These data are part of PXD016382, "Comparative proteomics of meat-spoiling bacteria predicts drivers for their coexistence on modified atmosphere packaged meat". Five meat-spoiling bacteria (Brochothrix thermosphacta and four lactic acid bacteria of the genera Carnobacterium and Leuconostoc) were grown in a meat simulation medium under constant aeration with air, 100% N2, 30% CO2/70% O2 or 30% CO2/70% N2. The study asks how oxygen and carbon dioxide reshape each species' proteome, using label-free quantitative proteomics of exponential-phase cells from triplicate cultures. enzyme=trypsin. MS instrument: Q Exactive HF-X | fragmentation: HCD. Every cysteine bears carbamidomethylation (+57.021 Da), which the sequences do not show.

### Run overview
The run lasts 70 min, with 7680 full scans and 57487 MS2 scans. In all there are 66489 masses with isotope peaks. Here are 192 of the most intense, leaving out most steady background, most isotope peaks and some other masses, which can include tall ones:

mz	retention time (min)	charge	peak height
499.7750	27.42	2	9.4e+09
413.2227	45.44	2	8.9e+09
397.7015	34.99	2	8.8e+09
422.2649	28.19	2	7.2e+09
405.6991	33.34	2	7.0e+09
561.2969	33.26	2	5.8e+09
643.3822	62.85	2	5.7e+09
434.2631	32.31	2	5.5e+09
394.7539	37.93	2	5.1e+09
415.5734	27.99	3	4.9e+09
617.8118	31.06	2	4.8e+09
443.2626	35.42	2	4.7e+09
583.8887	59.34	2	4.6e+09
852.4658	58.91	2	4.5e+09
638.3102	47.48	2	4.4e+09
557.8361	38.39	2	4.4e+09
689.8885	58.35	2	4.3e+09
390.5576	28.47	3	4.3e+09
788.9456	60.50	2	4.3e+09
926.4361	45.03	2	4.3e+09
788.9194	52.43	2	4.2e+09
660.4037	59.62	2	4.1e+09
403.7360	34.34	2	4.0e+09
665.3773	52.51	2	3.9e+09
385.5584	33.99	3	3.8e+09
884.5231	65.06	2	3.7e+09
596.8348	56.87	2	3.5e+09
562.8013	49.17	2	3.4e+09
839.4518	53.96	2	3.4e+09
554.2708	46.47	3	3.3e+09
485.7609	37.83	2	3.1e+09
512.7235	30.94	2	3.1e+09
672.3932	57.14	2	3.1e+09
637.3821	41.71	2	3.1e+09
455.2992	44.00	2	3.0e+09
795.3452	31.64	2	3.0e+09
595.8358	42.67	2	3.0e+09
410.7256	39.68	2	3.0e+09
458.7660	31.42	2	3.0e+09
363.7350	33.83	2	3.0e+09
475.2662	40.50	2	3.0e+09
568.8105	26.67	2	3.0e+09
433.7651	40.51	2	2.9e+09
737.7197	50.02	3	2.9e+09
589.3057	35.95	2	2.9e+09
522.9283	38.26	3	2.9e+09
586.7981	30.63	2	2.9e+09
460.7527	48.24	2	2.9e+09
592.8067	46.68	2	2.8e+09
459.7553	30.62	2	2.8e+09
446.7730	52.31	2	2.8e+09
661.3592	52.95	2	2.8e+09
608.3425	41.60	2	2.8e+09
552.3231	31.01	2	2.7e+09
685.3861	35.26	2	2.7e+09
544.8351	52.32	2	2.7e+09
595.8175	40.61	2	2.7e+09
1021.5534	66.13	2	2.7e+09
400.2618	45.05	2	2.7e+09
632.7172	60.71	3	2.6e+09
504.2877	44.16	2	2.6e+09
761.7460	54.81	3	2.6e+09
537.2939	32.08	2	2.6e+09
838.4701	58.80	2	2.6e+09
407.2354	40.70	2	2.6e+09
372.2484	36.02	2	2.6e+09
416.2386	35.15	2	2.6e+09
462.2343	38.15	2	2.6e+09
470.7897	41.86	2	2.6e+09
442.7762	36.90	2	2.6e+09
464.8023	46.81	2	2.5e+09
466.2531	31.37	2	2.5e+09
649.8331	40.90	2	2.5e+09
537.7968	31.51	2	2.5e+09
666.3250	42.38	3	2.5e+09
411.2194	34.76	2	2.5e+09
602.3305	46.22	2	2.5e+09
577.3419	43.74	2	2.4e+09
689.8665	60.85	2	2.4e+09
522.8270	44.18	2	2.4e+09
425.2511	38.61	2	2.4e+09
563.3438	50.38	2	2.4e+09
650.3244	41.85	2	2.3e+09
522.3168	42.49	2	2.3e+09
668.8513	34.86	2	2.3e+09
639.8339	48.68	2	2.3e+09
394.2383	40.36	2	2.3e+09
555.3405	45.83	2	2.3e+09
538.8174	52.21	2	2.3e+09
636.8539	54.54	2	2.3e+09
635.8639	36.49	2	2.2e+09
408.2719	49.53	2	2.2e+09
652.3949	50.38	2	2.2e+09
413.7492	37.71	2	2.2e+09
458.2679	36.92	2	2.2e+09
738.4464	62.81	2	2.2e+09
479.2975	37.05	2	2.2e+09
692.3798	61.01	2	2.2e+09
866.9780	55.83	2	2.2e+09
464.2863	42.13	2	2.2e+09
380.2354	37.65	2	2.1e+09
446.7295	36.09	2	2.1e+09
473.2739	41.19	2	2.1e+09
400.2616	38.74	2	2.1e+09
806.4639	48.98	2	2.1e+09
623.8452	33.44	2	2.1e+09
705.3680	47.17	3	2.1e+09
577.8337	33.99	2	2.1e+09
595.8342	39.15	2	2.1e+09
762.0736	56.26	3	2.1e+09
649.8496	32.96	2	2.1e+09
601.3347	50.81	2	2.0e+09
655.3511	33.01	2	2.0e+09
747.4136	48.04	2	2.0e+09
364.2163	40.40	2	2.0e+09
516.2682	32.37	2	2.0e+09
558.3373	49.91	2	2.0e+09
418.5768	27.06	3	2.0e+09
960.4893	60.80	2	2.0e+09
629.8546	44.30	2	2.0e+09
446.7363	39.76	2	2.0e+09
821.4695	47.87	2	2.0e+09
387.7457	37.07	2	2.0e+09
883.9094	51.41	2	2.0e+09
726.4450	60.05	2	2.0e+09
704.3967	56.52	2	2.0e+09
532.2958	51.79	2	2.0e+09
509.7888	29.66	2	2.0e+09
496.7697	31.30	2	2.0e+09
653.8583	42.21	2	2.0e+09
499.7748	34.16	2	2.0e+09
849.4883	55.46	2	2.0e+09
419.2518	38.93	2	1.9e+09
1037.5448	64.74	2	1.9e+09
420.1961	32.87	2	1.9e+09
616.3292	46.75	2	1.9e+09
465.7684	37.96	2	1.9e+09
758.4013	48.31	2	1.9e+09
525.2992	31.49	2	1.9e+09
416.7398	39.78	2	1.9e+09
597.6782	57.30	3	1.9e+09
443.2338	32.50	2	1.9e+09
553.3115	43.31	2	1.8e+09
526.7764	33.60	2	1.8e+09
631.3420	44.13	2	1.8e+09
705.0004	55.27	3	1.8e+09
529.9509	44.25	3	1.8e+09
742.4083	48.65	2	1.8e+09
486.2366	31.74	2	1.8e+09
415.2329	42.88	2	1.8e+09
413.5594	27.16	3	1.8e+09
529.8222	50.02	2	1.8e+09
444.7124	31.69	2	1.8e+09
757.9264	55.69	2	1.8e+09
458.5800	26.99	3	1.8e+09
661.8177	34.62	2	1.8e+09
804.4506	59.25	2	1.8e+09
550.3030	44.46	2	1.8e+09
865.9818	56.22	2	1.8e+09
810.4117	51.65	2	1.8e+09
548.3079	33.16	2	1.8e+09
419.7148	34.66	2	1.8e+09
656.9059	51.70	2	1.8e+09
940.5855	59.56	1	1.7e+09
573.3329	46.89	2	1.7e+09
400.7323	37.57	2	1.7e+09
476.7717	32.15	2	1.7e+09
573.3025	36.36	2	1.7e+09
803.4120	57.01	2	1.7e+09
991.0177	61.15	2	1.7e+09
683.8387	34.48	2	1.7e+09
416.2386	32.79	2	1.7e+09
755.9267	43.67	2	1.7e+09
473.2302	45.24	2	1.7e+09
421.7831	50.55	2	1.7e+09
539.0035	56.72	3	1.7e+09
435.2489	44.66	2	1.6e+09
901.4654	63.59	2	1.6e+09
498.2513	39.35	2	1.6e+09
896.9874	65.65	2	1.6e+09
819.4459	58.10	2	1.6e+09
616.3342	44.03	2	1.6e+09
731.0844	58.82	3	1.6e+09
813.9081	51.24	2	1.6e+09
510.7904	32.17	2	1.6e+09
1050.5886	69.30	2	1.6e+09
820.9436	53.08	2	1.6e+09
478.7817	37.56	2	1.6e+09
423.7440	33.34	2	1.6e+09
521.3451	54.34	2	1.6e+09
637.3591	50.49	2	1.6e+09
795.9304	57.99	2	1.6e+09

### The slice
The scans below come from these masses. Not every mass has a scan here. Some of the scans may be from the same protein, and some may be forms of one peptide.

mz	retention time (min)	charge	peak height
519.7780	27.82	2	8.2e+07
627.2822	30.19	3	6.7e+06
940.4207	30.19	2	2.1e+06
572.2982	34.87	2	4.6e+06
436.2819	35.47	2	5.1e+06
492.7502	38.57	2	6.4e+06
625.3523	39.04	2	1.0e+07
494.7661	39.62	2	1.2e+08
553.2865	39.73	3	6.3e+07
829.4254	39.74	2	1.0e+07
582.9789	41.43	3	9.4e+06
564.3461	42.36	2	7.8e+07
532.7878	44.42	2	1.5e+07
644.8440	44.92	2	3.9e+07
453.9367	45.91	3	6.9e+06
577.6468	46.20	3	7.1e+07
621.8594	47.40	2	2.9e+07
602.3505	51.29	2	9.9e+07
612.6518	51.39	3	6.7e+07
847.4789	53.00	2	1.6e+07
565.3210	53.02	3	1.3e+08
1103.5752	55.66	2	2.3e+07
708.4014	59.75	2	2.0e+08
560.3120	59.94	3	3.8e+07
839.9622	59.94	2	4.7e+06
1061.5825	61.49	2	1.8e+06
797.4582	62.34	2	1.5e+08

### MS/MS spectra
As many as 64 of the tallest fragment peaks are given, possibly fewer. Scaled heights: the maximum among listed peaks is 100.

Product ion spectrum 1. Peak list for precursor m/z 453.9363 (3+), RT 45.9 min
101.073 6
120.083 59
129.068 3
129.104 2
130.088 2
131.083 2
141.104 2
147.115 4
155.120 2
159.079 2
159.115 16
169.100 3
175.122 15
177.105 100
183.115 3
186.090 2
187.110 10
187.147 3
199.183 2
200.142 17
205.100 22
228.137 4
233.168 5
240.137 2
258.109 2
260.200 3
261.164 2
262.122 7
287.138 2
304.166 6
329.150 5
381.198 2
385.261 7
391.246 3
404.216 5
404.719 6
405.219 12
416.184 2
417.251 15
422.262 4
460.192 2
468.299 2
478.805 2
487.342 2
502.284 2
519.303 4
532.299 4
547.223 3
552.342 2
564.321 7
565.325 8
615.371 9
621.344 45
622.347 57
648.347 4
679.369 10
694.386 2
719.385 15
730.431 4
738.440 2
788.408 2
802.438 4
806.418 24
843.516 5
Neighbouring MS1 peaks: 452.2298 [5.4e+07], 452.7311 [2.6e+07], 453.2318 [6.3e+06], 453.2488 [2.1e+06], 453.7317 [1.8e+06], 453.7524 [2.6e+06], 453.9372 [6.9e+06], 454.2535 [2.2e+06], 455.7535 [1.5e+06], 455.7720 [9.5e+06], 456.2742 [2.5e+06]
Ranking:
1) AGQFILNEALKR: 99%
Ion assignments: 101.073 a2, 120.083 immonium F, 129.068 b2, 175.122 y1, 200.142 y3-NH3^2+, 422.262 y7^2+, 478.805 y8^2+, 487.342 y4, 552.342 y9^2+, 730.431 y6, 843.516 y7

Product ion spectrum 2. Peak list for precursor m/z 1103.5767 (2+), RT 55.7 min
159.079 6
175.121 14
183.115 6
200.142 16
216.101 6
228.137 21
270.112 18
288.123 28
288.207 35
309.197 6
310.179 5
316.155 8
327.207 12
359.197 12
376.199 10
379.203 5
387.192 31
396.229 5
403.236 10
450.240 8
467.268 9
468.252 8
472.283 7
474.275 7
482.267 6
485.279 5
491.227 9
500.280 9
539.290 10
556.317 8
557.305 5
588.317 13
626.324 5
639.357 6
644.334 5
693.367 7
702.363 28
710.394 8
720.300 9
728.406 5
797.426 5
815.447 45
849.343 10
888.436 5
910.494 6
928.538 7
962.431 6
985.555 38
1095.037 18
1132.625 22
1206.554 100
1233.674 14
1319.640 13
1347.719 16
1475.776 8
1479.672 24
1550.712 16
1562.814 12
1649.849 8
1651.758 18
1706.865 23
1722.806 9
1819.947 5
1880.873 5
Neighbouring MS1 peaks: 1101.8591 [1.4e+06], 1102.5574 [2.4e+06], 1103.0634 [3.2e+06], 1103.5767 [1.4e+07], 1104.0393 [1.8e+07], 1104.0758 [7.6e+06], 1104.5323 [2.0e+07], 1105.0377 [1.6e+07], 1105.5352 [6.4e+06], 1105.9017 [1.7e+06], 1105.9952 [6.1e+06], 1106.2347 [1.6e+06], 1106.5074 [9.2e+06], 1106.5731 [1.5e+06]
Ranking:
1) ASEVLGSSQNTFGILNNADLR: 99%
Ion assignments: 159.079 b2, 175.121 y1, 216.101 internal SQ, 270.112 b3-H2O, 288.123 b3, 288.207 y2, 316.155 internal SEV, 359.197 a4, 387.192 b4, 403.236 y3, 472.283 a5, 474.275 y4, 482.267 b5-H2O, 500.280 b5, 539.290 b6-H2O, 557.305 b6, 588.317 y5, 626.324 b7-H2O, 644.334 b7, 702.363 y6, 815.447 y7, 928.538 y8, 985.555 y9, 1132.625 y10, 1233.674 y11, 1347.719 y12, 1475.776 y13, 1562.814 y14, 1649.849 y15, 1706.865 y16, 1819.947 y17
Likely co-fragmented peptide: QVVSAATACIPFLENDDSNR, 2+, precursor 1104.04. Ions: 228.137 b2, 327.207 b3, 376.199 y3, 485.279 b5, 491.227 y4, 556.317 b6, 720.300 y6, 728.406 b8, 849.343 y7, 888.436 b9, 962.431 y8, 1206.554 y10, 1319.640 y11, 1479.672 y12, 1550.712 y13, 1651.758 y14, 1722.806 y15, 1880.873 y17

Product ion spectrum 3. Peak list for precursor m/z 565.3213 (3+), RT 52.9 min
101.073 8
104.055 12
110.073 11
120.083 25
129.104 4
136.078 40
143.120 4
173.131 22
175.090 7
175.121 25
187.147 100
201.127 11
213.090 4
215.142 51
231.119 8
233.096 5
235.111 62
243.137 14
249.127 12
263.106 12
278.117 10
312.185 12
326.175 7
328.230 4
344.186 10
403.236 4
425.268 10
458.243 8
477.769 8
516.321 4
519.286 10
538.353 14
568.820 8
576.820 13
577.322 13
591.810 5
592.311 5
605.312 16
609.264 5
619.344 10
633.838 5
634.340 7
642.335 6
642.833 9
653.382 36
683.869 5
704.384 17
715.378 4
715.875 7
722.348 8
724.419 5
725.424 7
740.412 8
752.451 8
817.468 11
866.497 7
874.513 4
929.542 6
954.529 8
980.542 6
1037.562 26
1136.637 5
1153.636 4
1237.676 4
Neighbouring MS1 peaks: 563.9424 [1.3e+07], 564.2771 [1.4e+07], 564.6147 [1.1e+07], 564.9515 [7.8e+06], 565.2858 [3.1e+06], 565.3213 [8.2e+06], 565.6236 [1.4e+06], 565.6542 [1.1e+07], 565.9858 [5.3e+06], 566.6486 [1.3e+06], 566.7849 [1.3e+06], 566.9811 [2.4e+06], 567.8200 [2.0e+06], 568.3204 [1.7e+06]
Ranking:
1) TLLETVGNNVDLLHR: 99%
Ion assignments: 110.073 immonium H, 173.131 internal TV-CO, 175.121 y1, 187.147 a2, 201.127 internal TV, 215.142 b2, 243.137 internal LE, 312.185 y2, 326.175 internal LET-H2O, 328.230 b3, 344.186 internal LET, 425.268 y3, 519.286 y9^2+, 538.353 y4, 568.820 y10^2+, 619.344 y11^2+, 653.382 y5, 683.869 y12^2+, 740.412 y13^2+, 752.451 y6, 866.497 y7, 980.542 y8, 1037.562 y9, 1136.637 y10, 1237.676 y11

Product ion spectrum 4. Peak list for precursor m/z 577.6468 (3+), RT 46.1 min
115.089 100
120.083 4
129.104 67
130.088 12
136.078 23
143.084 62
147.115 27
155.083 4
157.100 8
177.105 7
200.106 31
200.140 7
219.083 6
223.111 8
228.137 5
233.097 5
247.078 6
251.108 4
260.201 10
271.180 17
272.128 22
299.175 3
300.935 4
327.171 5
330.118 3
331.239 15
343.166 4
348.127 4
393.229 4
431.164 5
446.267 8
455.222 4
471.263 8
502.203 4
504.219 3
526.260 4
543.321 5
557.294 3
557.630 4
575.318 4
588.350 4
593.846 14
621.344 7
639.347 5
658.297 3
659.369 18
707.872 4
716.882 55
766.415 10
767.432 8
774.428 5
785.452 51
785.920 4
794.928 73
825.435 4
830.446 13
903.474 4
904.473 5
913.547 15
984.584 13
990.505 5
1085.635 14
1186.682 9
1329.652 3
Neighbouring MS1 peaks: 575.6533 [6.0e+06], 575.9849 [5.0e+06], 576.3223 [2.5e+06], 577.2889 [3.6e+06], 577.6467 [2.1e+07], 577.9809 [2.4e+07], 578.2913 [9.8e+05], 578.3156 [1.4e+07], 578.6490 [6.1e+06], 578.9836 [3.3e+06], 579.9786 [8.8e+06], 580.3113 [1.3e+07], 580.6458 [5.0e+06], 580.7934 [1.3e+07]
Ranking:
1) AAGVDMTTAKPIEDALK: 99%
Ion assignments: 115.089 a2, 129.104 y1-H2O, 130.088 y1-NH3, 143.084 b2, 147.115 y1, 157.100 internal GV, 200.106 b3, 200.140 internal AK, 219.083 internal DM-CO, 228.137 internal AGV, 233.097 internal MT, 247.078 internal DM, 260.201 y2, 271.180 a4, 272.128 internal GVD, 299.175 b4, 330.118 internal DMT-H2O, 331.239 y3, 343.166 internal AGVD, 348.127 internal DMT, 393.229 y7^2+, 446.267 y4, 455.222 internal PIED, 526.260 internal PIEDA, 543.321 y10^2+, 575.318 y5, 593.846 y11^2+, 639.347 internal PIEDAL, 659.369 y12^2+, 707.872 y13-H2O^2+, 716.882 y13^2+, 766.415 y14^2+, 785.452 y7, 785.920 y15-H2O^2+, 794.928 y15^2+, 830.446 y16^2+, 913.547 y8, 984.584 y9, 1085.635 y10, 1186.682 y11

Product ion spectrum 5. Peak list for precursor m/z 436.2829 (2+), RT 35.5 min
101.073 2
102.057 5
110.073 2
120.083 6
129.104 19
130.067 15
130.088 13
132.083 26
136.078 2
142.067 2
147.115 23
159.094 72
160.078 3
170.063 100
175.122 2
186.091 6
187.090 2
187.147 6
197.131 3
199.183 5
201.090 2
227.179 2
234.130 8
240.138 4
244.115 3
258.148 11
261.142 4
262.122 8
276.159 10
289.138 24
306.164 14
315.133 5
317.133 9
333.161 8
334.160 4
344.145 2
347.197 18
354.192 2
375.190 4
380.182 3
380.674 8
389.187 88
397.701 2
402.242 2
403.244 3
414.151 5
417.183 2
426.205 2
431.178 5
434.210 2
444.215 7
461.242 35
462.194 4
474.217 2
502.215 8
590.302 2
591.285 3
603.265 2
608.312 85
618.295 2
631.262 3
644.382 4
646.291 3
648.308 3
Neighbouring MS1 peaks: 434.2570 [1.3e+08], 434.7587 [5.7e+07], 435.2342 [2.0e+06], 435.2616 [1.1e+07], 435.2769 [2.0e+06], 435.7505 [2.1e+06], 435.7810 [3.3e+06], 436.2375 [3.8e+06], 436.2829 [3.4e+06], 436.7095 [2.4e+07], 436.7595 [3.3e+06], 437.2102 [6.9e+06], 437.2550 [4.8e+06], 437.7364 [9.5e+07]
Ranking: unassigned

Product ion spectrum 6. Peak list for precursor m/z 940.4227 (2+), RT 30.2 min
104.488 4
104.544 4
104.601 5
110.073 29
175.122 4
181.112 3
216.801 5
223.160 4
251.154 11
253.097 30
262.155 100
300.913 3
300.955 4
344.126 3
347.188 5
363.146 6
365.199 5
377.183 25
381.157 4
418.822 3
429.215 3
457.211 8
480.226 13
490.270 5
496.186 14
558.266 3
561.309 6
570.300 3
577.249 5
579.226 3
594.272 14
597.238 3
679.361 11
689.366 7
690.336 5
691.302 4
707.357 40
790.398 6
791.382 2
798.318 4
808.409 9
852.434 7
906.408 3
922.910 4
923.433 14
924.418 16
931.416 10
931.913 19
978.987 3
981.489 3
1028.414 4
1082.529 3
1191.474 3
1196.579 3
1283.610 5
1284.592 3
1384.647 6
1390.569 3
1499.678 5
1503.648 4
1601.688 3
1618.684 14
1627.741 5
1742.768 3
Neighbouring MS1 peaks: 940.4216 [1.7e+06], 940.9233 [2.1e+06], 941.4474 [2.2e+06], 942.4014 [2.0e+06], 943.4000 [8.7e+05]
Ranking:
1) HDQDTSNTEYQALN[+0.9840]SR: 99%
Ion assignments: 110.073 immonium H, 175.122 y1, 253.097 b2, 262.155 y2, 363.146 b3-H2O, 377.183 y3, 381.157 b3, 490.270 y4, 496.186 b4, 561.309 y5, 579.226 b5-H2O, 597.238 b5, 689.366 y6, 798.318 b7, 852.434 y7, 931.416 precursor-H2O^2+, 931.913 precursor-NH3^2+, 1028.414 b9, 1082.529 y9, 1191.474 b10, 1196.579 y10, 1283.610 y11, 1384.647 y12, 1390.569 b12, 1499.678 y13, 1503.648 b13, 1618.684 b14, 1627.741 y14, 1742.768 y15

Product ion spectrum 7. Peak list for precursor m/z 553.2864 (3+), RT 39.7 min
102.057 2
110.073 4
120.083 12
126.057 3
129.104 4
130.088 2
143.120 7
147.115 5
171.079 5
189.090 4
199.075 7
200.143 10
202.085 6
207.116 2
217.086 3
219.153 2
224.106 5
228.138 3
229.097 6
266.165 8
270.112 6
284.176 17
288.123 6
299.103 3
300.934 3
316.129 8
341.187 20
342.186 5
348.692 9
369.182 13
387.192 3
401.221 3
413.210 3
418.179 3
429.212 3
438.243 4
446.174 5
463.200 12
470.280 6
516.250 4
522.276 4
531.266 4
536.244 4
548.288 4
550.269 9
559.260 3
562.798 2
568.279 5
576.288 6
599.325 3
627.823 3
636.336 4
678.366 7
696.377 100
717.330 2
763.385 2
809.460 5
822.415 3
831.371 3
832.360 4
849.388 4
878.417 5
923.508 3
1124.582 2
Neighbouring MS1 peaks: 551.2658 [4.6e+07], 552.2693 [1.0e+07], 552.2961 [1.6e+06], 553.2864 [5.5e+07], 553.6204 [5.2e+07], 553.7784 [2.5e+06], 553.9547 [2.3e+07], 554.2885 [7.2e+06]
Ranking:
1) ESAVFSNNIPESVHK: 99%
Ion assignments: 102.057 a1, 110.073 immonium H, 120.083 immonium F, 129.104 y1-H2O, 130.088 y1-NH3, 147.115 y1, 189.090 a2, 199.075 b2-H2O, 200.143 internal NI-CO, 202.085 internal SN, 217.086 b2, 228.138 internal NI, 229.097 internal NN, 266.165 y2-H2O, 270.112 b3-H2O, 284.176 y2, 288.123 b3, 316.129 internal SNN, 348.692 y6^2+, 369.182 b4-H2O, 387.192 b4, 413.210 internal PESV, 429.212 internal SNNI, 463.200 internal FSNN, 470.280 y4, 516.250 b5-H2O, 550.269 internal PESVH, 562.798 y10^2+, 599.325 y5, 627.823 y11-NH3^2+, 636.336 y11^2+, 678.366 y6-H2O, 696.377 y6, 717.330 b7-H2O, 809.460 y7, 831.371 b8-H2O, 832.360 b8-NH3, 849.388 b8, 923.508 y8, 1124.582 y10

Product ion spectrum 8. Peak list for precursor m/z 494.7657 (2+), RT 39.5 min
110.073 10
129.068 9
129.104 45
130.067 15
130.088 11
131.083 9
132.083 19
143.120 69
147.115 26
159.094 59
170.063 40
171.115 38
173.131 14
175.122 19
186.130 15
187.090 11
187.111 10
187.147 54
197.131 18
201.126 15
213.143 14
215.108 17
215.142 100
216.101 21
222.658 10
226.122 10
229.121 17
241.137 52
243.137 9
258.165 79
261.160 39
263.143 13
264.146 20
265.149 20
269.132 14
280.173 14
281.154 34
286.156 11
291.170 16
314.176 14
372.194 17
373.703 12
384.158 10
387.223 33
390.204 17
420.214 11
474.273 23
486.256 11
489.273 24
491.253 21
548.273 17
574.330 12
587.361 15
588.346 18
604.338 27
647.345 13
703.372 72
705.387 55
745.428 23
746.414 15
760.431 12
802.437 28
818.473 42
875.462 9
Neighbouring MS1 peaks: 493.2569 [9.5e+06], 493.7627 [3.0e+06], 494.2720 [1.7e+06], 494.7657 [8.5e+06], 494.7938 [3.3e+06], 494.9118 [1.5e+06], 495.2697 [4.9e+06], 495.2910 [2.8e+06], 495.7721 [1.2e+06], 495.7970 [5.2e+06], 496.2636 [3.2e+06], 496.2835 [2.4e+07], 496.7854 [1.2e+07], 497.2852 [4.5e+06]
Ranking:
1) WVDVVENK: 99%
Ion assignments: 129.104 y1-H2O, 130.088 y1-NH3, 147.115 y1, 159.094 immonium W, 258.165 a2, 261.160 y2, 286.156 b2, 314.176 internal VDV, 372.194 y3-H2O, 390.204 y3, 486.256 precursor-NH3^2+, 489.273 y4, 588.346 y5, 703.372 y6, 802.437 y7
Likely co-fragmented peptide: AVITLAEGSK, 2+, precursor 494.79. Ions: 171.115 b2, 291.170 y3, 420.214 y4, 491.253 y5, 604.338 y6, 705.387 y7, 818.473 y8

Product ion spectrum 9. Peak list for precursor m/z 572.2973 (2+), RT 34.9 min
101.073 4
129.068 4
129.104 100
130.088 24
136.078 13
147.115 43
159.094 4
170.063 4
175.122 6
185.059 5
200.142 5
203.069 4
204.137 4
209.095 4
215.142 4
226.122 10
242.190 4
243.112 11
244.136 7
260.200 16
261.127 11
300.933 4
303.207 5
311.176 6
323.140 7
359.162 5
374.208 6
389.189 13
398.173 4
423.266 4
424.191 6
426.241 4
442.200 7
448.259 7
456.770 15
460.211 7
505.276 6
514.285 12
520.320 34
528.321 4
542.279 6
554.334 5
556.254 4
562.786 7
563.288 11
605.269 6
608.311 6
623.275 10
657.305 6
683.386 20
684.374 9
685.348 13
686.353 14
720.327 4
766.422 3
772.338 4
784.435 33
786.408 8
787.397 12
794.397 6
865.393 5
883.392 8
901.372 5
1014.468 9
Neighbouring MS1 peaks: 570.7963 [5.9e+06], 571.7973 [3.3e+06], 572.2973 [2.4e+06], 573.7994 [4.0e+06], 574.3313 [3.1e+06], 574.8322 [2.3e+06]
Ranking: unassigned

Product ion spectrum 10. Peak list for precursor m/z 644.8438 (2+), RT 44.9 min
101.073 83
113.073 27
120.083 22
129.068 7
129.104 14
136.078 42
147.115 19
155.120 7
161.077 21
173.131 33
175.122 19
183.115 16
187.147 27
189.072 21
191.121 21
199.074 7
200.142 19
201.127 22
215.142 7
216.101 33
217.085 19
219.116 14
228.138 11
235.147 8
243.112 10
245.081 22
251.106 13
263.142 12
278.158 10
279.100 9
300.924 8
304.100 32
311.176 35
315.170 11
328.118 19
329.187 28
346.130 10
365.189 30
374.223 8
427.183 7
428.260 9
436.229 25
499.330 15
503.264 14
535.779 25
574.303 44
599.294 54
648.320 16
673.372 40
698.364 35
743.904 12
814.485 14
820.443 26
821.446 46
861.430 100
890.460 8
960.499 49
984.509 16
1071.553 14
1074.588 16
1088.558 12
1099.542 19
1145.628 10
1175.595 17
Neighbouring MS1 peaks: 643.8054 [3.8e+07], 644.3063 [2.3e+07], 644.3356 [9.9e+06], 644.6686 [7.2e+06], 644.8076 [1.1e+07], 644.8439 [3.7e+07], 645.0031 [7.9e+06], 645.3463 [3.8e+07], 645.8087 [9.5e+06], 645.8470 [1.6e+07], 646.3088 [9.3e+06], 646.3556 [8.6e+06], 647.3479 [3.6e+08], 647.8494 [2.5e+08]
Ranking:
1) LSQVYVYASMK: 99%
Ion assignments: 101.073 immonium Q, 129.104 y1-H2O, 136.078 immonium Y, 147.115 y1, 173.131 a2, 183.115 b2-H2O, 201.127 b2, 278.158 y2, 311.176 b3-H2O, 315.170 internal SQV, 329.187 b3, 365.189 y3, 428.260 b4, 436.229 y4, 535.779 y9-H2O^2+, 599.294 y5, 698.364 y6, 861.430 y7, 960.499 y8, 1088.558 y9, 1175.595 y10

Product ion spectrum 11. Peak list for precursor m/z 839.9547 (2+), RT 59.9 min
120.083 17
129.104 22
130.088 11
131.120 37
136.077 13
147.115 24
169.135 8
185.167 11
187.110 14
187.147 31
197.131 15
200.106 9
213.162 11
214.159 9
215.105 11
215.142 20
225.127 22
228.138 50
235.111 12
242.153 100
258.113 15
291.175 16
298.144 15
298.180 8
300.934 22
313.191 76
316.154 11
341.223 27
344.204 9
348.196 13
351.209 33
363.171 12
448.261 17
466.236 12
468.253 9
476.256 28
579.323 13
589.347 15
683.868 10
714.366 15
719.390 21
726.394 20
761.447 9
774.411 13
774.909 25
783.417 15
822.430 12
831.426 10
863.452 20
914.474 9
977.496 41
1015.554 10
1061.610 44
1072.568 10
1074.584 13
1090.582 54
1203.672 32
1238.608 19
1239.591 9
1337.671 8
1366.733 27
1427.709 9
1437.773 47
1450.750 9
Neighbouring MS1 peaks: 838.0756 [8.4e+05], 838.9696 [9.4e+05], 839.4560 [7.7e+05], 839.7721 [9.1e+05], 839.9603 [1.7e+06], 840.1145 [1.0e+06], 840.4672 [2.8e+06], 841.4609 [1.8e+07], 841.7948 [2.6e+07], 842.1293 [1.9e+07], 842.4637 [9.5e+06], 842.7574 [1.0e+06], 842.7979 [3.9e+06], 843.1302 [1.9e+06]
Ranking:
1) IQAYIINHFLDGFK: 90%
Ion assignments: 120.083 immonium F, 129.104 y1-H2O, 130.088 y1-NH3, 136.077 immonium Y, 147.115 y1, 200.106 internal QA, 214.159 a2, 225.127 b2-NH3, 228.138 internal IN, 235.111 internal AY, 242.153 b2, 313.191 b3, 341.223 internal IIN, 348.196 internal AYI, 351.209 y3, 363.171 internal QAY, 448.261 a4, 466.236 y4, 476.256 b4, 579.323 y5, 589.347 b5, 683.868 y11^2+, 719.390 y12^2+, 726.394 y6, 774.411 y13-H2O^2+, 774.909 y13-NH3^2+, 783.417 y13^2+, 863.452 y7, 977.496 y8, 1072.568 y9-H2O, 1090.582 y9, 1203.672 y10, 1366.733 y11, 1437.773 y12

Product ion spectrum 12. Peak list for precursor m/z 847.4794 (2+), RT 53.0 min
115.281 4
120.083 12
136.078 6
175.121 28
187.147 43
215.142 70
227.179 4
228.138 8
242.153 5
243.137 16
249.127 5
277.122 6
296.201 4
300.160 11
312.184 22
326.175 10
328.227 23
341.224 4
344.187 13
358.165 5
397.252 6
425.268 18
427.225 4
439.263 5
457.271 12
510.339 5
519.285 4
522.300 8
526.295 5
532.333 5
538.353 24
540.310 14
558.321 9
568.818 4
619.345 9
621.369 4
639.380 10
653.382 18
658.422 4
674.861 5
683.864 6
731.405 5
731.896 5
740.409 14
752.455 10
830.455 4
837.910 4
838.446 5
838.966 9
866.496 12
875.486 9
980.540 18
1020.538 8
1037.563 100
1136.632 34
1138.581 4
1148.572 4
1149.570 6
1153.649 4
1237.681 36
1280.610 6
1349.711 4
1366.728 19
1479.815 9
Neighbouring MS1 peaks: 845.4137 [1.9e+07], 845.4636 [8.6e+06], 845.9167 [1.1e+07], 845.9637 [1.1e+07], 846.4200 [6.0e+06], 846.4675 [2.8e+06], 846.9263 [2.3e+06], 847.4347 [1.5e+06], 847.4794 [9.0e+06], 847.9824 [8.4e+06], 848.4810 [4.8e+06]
Same neutral mass as scan 3, in a different charge state and at about the same time. Shared peaks include scan 3's y9, y9^2+, y10, y10^2+, y11, y11^2+, y12^2+ and y13^2+.
Ranking:
1) TLLETVGNNVDLLHR: 99%
Ion assignments: 175.121 y1, 187.147 a2, 215.142 b2, 227.179 internal LL, 243.137 internal LE, 312.184 y2, 326.175 internal LET-H2O, 328.227 b3, 344.187 internal LET, 425.268 y3, 439.263 b4-H2O, 457.271 b4, 519.285 y9^2+, 538.353 y4, 540.310 b5-H2O, 558.321 b5, 568.818 y10^2+, 619.345 y11^2+, 639.380 b6-H2O, 653.382 y5, 674.861 y12-H2O^2+, 683.864 y12^2+, 731.405 y13-H2O^2+, 731.896 y13-NH3^2+, 740.409 y13^2+, 752.455 y6, 838.966 precursor-NH3^2+, 866.496 y7, 980.540 y8, 1020.538 y9-NH3, 1037.563 y9, 1136.632 y10, 1138.581 b11-H2O, 1237.681 y11, 1349.711 y12-NH3, 1366.728 y12, 1479.815 y13

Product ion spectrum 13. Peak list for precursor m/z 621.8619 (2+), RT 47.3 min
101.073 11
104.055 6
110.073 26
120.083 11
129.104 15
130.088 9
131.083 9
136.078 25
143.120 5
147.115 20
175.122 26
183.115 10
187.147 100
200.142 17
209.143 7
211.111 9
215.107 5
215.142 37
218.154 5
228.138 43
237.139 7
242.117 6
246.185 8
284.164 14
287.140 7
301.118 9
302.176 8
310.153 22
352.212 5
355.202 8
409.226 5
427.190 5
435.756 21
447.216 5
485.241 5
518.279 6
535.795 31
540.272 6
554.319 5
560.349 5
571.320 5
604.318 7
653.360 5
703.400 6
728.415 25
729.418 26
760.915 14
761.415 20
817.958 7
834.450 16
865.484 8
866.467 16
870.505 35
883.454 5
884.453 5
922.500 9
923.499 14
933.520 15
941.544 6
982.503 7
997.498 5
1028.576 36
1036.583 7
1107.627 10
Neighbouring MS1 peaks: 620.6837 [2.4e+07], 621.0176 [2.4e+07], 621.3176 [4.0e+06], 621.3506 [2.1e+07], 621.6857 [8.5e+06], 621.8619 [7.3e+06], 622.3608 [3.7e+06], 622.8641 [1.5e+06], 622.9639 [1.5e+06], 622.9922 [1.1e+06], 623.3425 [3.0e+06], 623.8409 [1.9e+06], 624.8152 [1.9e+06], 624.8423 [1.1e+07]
Ranking:
1) TLSAPEEALLAK: 99%
Ion assignments: 129.104 y1-H2O, 130.088 y1-NH3, 147.115 y1, 187.147 a2, 200.142 y2-H2O, 215.142 b2, 218.154 y2, 284.164 b3-H2O, 302.176 b3, 355.202 b4-H2O, 427.190 internal APEE, 435.756 y8^2+, 540.272 internal PEEAL, 653.360 internal PEEALL, 870.505 y8, 941.544 y9, 1028.576 y10

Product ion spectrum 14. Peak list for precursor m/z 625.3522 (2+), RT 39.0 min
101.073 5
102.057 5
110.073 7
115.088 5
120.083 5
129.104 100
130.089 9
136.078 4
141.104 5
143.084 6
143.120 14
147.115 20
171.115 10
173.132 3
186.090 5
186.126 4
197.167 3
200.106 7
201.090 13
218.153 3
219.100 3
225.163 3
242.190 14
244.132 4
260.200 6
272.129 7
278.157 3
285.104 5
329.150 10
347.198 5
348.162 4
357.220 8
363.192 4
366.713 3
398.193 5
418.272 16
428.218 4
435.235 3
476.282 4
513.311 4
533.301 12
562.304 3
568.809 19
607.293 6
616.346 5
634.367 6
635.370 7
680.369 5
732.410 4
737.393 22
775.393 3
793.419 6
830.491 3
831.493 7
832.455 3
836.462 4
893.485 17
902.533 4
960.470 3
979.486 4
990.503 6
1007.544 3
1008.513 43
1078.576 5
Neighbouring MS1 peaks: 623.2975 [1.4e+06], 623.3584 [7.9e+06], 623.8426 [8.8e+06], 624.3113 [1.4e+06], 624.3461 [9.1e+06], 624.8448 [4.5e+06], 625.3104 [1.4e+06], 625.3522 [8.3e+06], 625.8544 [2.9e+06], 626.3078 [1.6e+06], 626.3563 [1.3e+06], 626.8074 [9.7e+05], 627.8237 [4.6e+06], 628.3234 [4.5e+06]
Ranking: unidentified

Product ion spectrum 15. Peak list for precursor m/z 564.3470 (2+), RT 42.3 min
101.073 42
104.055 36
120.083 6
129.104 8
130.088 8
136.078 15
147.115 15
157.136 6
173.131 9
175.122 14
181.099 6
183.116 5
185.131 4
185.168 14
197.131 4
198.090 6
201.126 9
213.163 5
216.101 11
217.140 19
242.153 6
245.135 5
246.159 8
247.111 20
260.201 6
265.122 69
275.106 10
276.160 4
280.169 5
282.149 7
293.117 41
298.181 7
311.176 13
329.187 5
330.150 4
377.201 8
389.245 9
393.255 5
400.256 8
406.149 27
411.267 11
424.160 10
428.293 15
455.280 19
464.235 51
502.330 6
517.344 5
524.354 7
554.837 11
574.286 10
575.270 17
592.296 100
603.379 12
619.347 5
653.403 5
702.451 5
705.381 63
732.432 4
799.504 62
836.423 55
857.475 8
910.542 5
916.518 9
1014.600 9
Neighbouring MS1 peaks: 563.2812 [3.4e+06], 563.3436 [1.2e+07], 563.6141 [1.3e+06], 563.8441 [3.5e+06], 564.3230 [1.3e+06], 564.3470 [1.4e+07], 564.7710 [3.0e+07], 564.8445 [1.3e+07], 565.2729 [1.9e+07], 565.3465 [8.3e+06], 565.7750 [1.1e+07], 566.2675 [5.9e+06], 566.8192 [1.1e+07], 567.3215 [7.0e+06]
Ranking:
1) ISQPVTIIEK: 99%
Ion assignments: 101.073 immonium Q, 129.104 y1-H2O, 130.088 y1-NH3, 147.115 y1, 173.131 a2, 183.116 b2-H2O, 201.126 b2, 276.160 y2, 311.176 b3-H2O, 329.187 b3, 389.245 y3, 400.256 y7^2+, 455.280 y8-H2O^2+, 502.330 y4, 603.379 y5, 702.451 y6, 799.504 y7, 910.542 y8-NH3, 1014.600 y9
Likely co-fragmented peptide: EYMIQSMAR, 2+, precursor 564.77. Ions: 175.122 y1, 246.159 y2, 293.117 b2, 377.201 y3, 424.160 b3, 464.235 y4, 592.296 y5, 705.381 y6, 836.423 y7

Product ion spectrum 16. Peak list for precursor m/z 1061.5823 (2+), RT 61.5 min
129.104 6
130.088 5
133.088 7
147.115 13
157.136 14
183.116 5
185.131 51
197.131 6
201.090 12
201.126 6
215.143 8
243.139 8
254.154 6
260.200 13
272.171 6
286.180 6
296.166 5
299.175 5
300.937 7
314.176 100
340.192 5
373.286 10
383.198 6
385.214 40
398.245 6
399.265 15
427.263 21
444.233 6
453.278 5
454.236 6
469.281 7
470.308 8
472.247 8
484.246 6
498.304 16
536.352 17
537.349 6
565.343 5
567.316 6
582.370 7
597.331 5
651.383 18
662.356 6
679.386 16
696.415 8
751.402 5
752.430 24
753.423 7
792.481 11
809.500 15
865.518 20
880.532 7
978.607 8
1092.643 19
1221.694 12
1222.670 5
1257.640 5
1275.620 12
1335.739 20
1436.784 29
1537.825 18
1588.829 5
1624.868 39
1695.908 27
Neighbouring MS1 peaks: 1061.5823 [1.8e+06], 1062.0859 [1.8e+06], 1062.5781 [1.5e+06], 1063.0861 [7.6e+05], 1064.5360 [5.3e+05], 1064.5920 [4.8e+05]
Ranking:
1) LAEIASTTNENLLTDYLLK: 99%
Ion assignments: 129.104 y1-H2O, 130.088 y1-NH3, 147.115 y1, 157.136 a2, 185.131 b2, 197.131 internal LT-H2O, 201.090 internal AE, 215.143 internal LT, 243.139 internal EI, 260.200 y2, 286.180 a3, 296.166 b3-H2O, 314.176 b3, 373.286 y3, 385.214 internal AEIA, 399.265 a4, 427.263 b4, 470.308 a5, 498.304 b5, 536.352 y4, 651.383 y5, 752.430 y6, 865.518 y7, 978.607 y8, 1092.643 y9, 1221.694 y10, 1257.640 b12, 1335.739 y11, 1436.784 y12, 1537.825 y13, 1624.868 y14, 1695.908 y15

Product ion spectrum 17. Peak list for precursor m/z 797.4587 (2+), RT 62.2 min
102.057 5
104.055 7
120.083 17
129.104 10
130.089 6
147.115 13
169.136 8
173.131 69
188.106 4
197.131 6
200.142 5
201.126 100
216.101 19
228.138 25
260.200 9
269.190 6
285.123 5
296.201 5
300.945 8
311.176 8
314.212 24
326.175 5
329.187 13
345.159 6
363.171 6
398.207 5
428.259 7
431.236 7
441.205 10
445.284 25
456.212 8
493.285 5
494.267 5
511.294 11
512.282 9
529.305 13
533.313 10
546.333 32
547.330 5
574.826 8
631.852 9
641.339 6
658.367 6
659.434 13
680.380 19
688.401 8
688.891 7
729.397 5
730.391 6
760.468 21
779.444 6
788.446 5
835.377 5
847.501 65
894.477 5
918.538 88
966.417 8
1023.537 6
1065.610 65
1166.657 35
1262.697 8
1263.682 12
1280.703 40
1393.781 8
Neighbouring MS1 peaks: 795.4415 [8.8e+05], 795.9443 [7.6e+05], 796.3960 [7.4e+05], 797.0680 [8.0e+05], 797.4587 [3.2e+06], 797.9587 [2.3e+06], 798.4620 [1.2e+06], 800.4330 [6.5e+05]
Ranking:
1) SLLNTFASTLTGQIK: 99%
Ion assignments: 120.083 immonium F, 129.104 y1-H2O, 130.089 y1-NH3, 147.115 y1, 173.131 a2, 188.106 internal NT-CO, 200.142 internal LN-CO, 201.126 b2, 216.101 internal NT, 228.138 internal LN, 260.200 y2, 296.201 b3-H2O, 311.176 internal LNT-H2O, 314.212 b3, 329.187 internal LNT, 345.159 internal NTF-H2O, 363.171 internal NTF, 428.259 b4, 445.284 y4, 511.294 b5-H2O, 512.282 b5-NH3, 529.305 b5, 533.313 y10^2+, 546.333 y5, 574.826 y11-H2O^2+, 631.852 y12-H2O^2+, 658.367 b6-H2O, 688.891 y13-NH3^2+, 729.397 b7-H2O, 730.391 b7-NH3, 760.468 y7, 788.446 precursor-H2O^2+, 847.501 y8, 918.538 y9, 1065.610 y10, 1166.657 y11, 1262.697 y12-H2O, 1263.682 y12-NH3, 1280.703 y12, 1393.781 y13

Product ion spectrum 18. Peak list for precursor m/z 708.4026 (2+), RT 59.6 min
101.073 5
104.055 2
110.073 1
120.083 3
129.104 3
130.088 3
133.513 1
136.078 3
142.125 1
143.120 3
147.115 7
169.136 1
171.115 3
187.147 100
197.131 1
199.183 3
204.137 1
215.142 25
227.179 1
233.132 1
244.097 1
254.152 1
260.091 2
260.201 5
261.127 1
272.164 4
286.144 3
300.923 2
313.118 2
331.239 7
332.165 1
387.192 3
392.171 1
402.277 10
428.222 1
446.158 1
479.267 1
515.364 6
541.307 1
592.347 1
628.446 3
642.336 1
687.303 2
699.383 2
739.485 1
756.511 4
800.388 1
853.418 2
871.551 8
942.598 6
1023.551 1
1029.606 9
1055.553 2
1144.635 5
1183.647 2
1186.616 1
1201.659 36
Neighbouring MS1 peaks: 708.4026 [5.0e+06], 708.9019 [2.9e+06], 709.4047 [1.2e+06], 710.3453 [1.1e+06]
Ranking:
1) TLGDSADQLLAALK: 99%
Ion assignments: 101.073 immonium Q, 129.104 y1-H2O, 130.088 y1-NH3, 143.120 internal LG-CO, 147.115 y1, 171.115 internal LG, 187.147 a2, 197.131 b2-H2O, 199.183 internal LL-CO, 215.142 b2, 227.179 internal LL, 244.097 internal DQ, 254.152 b3-H2O, 260.091 internal GDS, 260.201 y2, 272.164 b3, 286.144 internal LGD, 331.239 y3, 387.192 b4, 402.277 y4, 428.222 internal ADQL, 515.364 y5, 628.446 y6, 739.485 y7-NH3, 756.511 y7, 1029.606 y10, 1144.635 y11, 1183.647 y12-H2O, 1201.659 y12

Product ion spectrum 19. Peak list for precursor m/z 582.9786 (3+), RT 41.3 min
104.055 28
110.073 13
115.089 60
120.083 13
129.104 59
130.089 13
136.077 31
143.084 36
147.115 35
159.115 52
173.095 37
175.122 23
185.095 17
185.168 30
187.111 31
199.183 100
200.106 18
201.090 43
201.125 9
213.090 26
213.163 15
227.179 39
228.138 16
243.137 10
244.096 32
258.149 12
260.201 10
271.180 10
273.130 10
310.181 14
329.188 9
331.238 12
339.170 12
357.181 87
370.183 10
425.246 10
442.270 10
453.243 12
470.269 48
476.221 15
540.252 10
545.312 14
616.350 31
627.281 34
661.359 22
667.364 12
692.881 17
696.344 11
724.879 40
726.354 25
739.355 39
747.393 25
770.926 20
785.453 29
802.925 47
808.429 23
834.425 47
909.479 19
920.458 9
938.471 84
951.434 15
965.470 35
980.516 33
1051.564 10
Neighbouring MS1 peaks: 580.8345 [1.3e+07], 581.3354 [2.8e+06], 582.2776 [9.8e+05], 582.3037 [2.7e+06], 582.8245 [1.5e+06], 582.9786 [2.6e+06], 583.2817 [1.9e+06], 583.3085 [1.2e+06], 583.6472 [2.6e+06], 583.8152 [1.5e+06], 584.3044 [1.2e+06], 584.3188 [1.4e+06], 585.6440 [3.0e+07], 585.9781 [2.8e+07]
Against scan 4, this peptide measures about 16.00 Da heavier. The peaks in common include that scan's b2, b3, y1, y2, y3 and y7. Shifted by that mass, divided by the ion's charge: that scan's y12^2+ to 667.364, y13^2+ to 724.879, y15^2+ to 802.925.
Ranking:
1) AAGVDM[+15.9949]TTAKPIEDALK: 99%
Ion assignments: 104.055 immonium M, 115.089 a2, 129.104 y1-H2O, 130.089 y1-NH3, 143.084 b2, 147.115 y1, 200.106 b3, 260.201 y2, 331.238 y3, 667.364 y12^2+, 692.881 y13-CH4SO^2+, 724.879 y13^2+, 770.926 y15-CH4SO^2+, 785.453 y7, 802.925 y15^2+
Likely co-fragmented peptide: AEMSMAQLER, 2+, precursor 583.28. Ions: 175.122 y1, 201.090 b2, 545.312 y4, 616.350 y5, 747.393 y6, 834.425 y7, 965.470 y8

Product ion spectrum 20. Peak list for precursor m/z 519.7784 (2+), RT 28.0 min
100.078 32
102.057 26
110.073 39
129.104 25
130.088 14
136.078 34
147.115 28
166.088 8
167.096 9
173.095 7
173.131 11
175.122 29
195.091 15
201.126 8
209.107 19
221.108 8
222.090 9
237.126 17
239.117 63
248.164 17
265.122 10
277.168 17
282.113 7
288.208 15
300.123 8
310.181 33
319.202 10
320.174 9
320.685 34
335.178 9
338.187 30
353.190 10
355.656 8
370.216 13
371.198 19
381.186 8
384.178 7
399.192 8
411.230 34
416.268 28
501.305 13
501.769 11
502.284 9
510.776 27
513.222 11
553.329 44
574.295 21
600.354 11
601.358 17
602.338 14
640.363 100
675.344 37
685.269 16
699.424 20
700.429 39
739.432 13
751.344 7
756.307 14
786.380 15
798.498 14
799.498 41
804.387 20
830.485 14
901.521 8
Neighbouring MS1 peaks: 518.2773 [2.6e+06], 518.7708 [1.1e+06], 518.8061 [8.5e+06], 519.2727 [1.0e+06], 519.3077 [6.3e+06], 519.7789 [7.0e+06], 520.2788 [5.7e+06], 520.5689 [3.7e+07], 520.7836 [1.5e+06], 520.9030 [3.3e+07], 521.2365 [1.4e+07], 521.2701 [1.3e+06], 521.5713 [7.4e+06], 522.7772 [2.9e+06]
Ranking:
1) [-17.0265]-QSTVSHQLR: 99%
Ion assignments: 110.073 immonium H, 175.122 y1, 277.168 y4^2+, 282.113 b3-H2O, 288.208 y2, 300.123 b3, 320.685 y5^2+, 370.216 y6^2+, 371.198 a4, 381.186 b4-H2O, 399.192 b4, 416.268 y3, 510.776 precursor-H2O^2+, 553.329 y4, 640.363 y5, 739.432 y6, 751.344 b7
Likely co-fragmented peptide: VM[+15.9949]HENGAETYTYK, 3+, precursor 520.24. Ions: 147.115 y1, 310.181 y2, 384.178 b3, 411.230 y3, 513.222 b4, 574.295 y4, 675.344 y5, 804.387 y6

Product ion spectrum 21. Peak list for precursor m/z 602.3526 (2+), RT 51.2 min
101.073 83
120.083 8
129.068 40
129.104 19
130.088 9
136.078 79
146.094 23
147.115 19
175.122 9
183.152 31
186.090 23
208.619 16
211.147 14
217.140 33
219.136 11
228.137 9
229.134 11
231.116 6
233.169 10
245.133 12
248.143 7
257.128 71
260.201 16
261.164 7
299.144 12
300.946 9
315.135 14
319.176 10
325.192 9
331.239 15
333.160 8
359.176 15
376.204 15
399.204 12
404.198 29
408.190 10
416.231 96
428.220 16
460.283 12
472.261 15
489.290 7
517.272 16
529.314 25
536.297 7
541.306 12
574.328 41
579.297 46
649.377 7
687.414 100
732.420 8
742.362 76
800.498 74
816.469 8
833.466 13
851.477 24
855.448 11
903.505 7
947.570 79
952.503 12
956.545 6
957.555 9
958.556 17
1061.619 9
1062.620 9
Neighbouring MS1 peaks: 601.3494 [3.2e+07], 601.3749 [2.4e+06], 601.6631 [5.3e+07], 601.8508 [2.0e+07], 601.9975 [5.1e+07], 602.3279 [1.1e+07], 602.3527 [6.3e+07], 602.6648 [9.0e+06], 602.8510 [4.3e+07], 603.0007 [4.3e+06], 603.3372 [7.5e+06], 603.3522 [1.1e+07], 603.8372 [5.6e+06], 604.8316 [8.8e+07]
Relative to scan 1, this peptide measures about 156.10 Da lighter. Shared peaks include scan 1's b2. Moved by the same mass: scan 1's y4 to 331.239 (y3 here), y6 to 574.328 (y5 here), y7 to 687.414 (y6 here).
Ranking:
1) AGQFILNEALK: 90%
Ion assignments: 101.073 a2, 120.083 immonium F, 129.068 b2, 129.104 y1-H2O, 130.088 y1-NH3, 147.115 y1, 186.090 internal GQ, 228.137 internal LN, 229.134 a3, 233.169 internal FI-CO, 257.128 b3, 260.201 y2, 261.164 internal FI, 315.135 internal NEA, 331.239 y3, 333.160 internal GQF, 376.204 a4, 404.198 b4, 428.220 internal LNEA, 460.283 y4, 529.314 y9-H2O^2+, 574.328 y5, 687.414 y6, 800.498 y7, 855.448 b8-H2O, 947.570 y8

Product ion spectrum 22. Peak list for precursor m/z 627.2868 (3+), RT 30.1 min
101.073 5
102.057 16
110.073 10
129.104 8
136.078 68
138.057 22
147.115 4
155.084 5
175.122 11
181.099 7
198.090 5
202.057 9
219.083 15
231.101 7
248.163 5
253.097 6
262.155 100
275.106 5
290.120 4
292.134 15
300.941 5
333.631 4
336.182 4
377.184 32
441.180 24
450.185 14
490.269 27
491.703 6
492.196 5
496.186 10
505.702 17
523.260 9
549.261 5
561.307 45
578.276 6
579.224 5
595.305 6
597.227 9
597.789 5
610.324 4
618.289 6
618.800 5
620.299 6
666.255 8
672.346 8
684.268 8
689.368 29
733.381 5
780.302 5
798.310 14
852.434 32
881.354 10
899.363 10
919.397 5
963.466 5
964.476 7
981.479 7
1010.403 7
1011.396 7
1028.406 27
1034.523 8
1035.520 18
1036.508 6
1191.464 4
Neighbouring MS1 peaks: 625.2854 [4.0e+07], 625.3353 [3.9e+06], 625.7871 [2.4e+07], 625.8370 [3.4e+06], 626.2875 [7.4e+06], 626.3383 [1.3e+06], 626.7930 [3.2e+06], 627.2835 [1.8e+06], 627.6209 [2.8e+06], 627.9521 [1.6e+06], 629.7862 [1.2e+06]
The same neutral mass as scan 6, in a different charge state and at about the same time. Shared peaks include scan 6's b10, y1, y2, y3, y4, y5, y6 and y7.
Ranking:
1) HDQDTSNTEYQALN[+0.9840]SR: 99%
Ion assignments: 101.073 immonium Q, 102.057 immonium E, 110.073 immonium H, 136.078 immonium Y, 175.122 y1, 231.101 internal TE, 253.097 b2, 262.155 y2, 292.134 internal YQ, 333.631 b6-H2O^2+, 336.182 y6-H2O^2+, 377.184 y3, 441.180 b8-H2O^2+, 450.185 b8^2+, 490.269 y4, 496.186 b4, 505.702 b9-H2O^2+, 561.307 y5, 579.224 b5-H2O, 666.255 b6-H2O, 672.346 y6-NH3, 684.268 b6, 689.368 y6, 780.302 b7-H2O, 798.310 b7, 852.434 y7, 881.354 b8-H2O, 899.363 b8, 963.466 y8-H2O, 981.479 y8, 1010.403 b9-H2O, 1028.406 b9, 1191.464 b10

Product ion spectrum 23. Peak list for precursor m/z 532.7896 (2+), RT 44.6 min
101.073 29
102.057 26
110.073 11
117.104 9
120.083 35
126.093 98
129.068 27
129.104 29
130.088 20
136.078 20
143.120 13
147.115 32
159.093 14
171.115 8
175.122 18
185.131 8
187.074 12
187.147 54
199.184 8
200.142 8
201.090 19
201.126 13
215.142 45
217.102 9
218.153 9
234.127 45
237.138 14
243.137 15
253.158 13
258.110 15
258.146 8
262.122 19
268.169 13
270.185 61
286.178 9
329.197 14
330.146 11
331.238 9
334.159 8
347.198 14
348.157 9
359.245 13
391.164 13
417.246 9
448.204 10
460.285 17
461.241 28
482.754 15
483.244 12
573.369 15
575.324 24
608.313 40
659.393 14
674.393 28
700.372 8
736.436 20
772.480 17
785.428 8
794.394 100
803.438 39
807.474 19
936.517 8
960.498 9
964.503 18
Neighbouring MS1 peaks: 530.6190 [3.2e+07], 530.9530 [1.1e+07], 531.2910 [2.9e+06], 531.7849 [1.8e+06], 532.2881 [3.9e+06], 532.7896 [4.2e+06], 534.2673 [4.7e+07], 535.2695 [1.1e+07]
Ranking:
1) GAEAYIELAK: 90%
Ion assignments: 101.073 a2, 102.057 immonium E, 129.068 b2, 129.104 y1-H2O, 130.088 y1-NH3, 136.078 immonium Y, 147.115 y1, 200.142 y2-H2O, 201.126 y2-NH3, 218.153 y2, 258.110 b3, 331.238 y3, 460.285 y4, 573.369 y5, 736.436 y6, 807.474 y7, 936.517 y8

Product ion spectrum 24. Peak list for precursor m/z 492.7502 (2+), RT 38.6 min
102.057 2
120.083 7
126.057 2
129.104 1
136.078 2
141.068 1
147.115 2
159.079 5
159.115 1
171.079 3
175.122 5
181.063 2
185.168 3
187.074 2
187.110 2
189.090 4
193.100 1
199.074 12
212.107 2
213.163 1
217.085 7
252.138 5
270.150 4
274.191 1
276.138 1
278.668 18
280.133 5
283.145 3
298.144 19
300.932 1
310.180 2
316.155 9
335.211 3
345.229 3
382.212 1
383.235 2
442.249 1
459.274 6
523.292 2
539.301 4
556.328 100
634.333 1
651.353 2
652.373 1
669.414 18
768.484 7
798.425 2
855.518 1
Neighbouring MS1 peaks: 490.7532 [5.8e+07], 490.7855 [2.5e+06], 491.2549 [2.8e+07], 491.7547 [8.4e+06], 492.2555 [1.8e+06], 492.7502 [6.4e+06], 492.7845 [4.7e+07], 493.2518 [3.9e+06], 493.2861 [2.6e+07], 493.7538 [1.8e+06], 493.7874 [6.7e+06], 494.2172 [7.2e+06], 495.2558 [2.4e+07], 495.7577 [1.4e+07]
Ranking:
1) DAFQNVYK: 90%
Ion assignments: 120.083 immonium F, 129.104 y1-H2O, 136.078 immonium Y, 147.115 y1, 159.079 a2, 187.074 b2, 310.180 y2, 523.292 y4, 634.333 y5-NH3, 651.353 y5, 798.425 y6
Likely co-fragmented peptide: ESVLPNAVR, 2+, precursor 492.79. Ions: 175.122 y1, 217.085 b2, 274.191 y2, 316.155 b3, 345.229 y3, 459.274 y4, 556.328 y5, 669.414 y6, 768.484 y7, 855.518 y8

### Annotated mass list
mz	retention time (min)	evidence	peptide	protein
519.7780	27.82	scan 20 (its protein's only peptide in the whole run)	[-17.0265]-QSTVSHQLR	czrA (rests on one peptide)
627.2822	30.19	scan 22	HDQDTSNTEYQALN[+0.9840]SR	pepF
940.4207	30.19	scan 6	HDQDTSNTEYQALN[+0.9840]SR	pepF
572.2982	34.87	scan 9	unlabelled	-
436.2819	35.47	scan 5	unlabelled	-
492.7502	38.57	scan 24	DAFQNVYK	pepF
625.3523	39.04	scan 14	unlabelled	-
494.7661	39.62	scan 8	WVDVVENK	pepF
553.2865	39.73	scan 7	ESAVFSNNIPESVHK	pepF
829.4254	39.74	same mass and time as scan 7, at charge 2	ESAVFSNNIPESVHK	pepF
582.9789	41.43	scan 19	AAGVDM[+15.9949]TTAKPIEDALK	pepF
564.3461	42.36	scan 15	ISQPVTIIEK	NAD(P)-dependent oxidoreductase (A0A1D2LC33)
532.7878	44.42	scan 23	GAEAYIELAK	Sporulation initiation inhibitor protein Soj (A0A1D2KG98)
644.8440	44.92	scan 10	LSQVYVYASMK	pepF
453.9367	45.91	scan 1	AGQFILNEALKR	NAD(P)-dependent oxidoreductase (A0A1D2LC33)
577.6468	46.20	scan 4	AAGVDMTTAKPIEDALK	pepF
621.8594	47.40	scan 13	TLSAPEEALLAK	pepF
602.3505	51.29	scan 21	AGQFILNEALK	NAD(P)-dependent oxidoreductase (A0A1D2LC33)
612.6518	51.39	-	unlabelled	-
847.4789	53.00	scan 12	TLLETVGNNVDLLHR	pepF
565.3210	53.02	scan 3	TLLETVGNNVDLLHR	pepF
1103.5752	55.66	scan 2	ASEVLGSSQNTFGILNNADLR	pepF
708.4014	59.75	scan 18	TLGDSADQLLAALK	pepF
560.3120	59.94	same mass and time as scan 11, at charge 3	IQAYIINHFLDGFK	pepF
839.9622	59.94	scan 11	IQAYIINHFLDGFK	pepF
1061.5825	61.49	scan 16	LAEIASTTNENLLTDYLLK	pepF
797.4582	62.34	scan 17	SLLNTFASTLTGQIK	pepF

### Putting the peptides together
- Scans 1, 15 and 21: 3 peptides of NAD(P)-dependent oxidoreductase (BTBSAS_10138, A0A1D2LC33). These scans cover residues 12-23 and 37-46 of its 210 residues.
- Scans 2, 3, 4, 6, 7, 8, 10, 11, 12, 13, 16, 17, 18, 19, 22 and 24: 13 peptides of Oligopeptidase F (pepF, A0A1D2KUE0). These scans cover residues 49-62, 71-97, 151-183, 216-223, 227-241, 257-286, 350-357, 417-435, 442-455 and 570-586 of its 602 residues.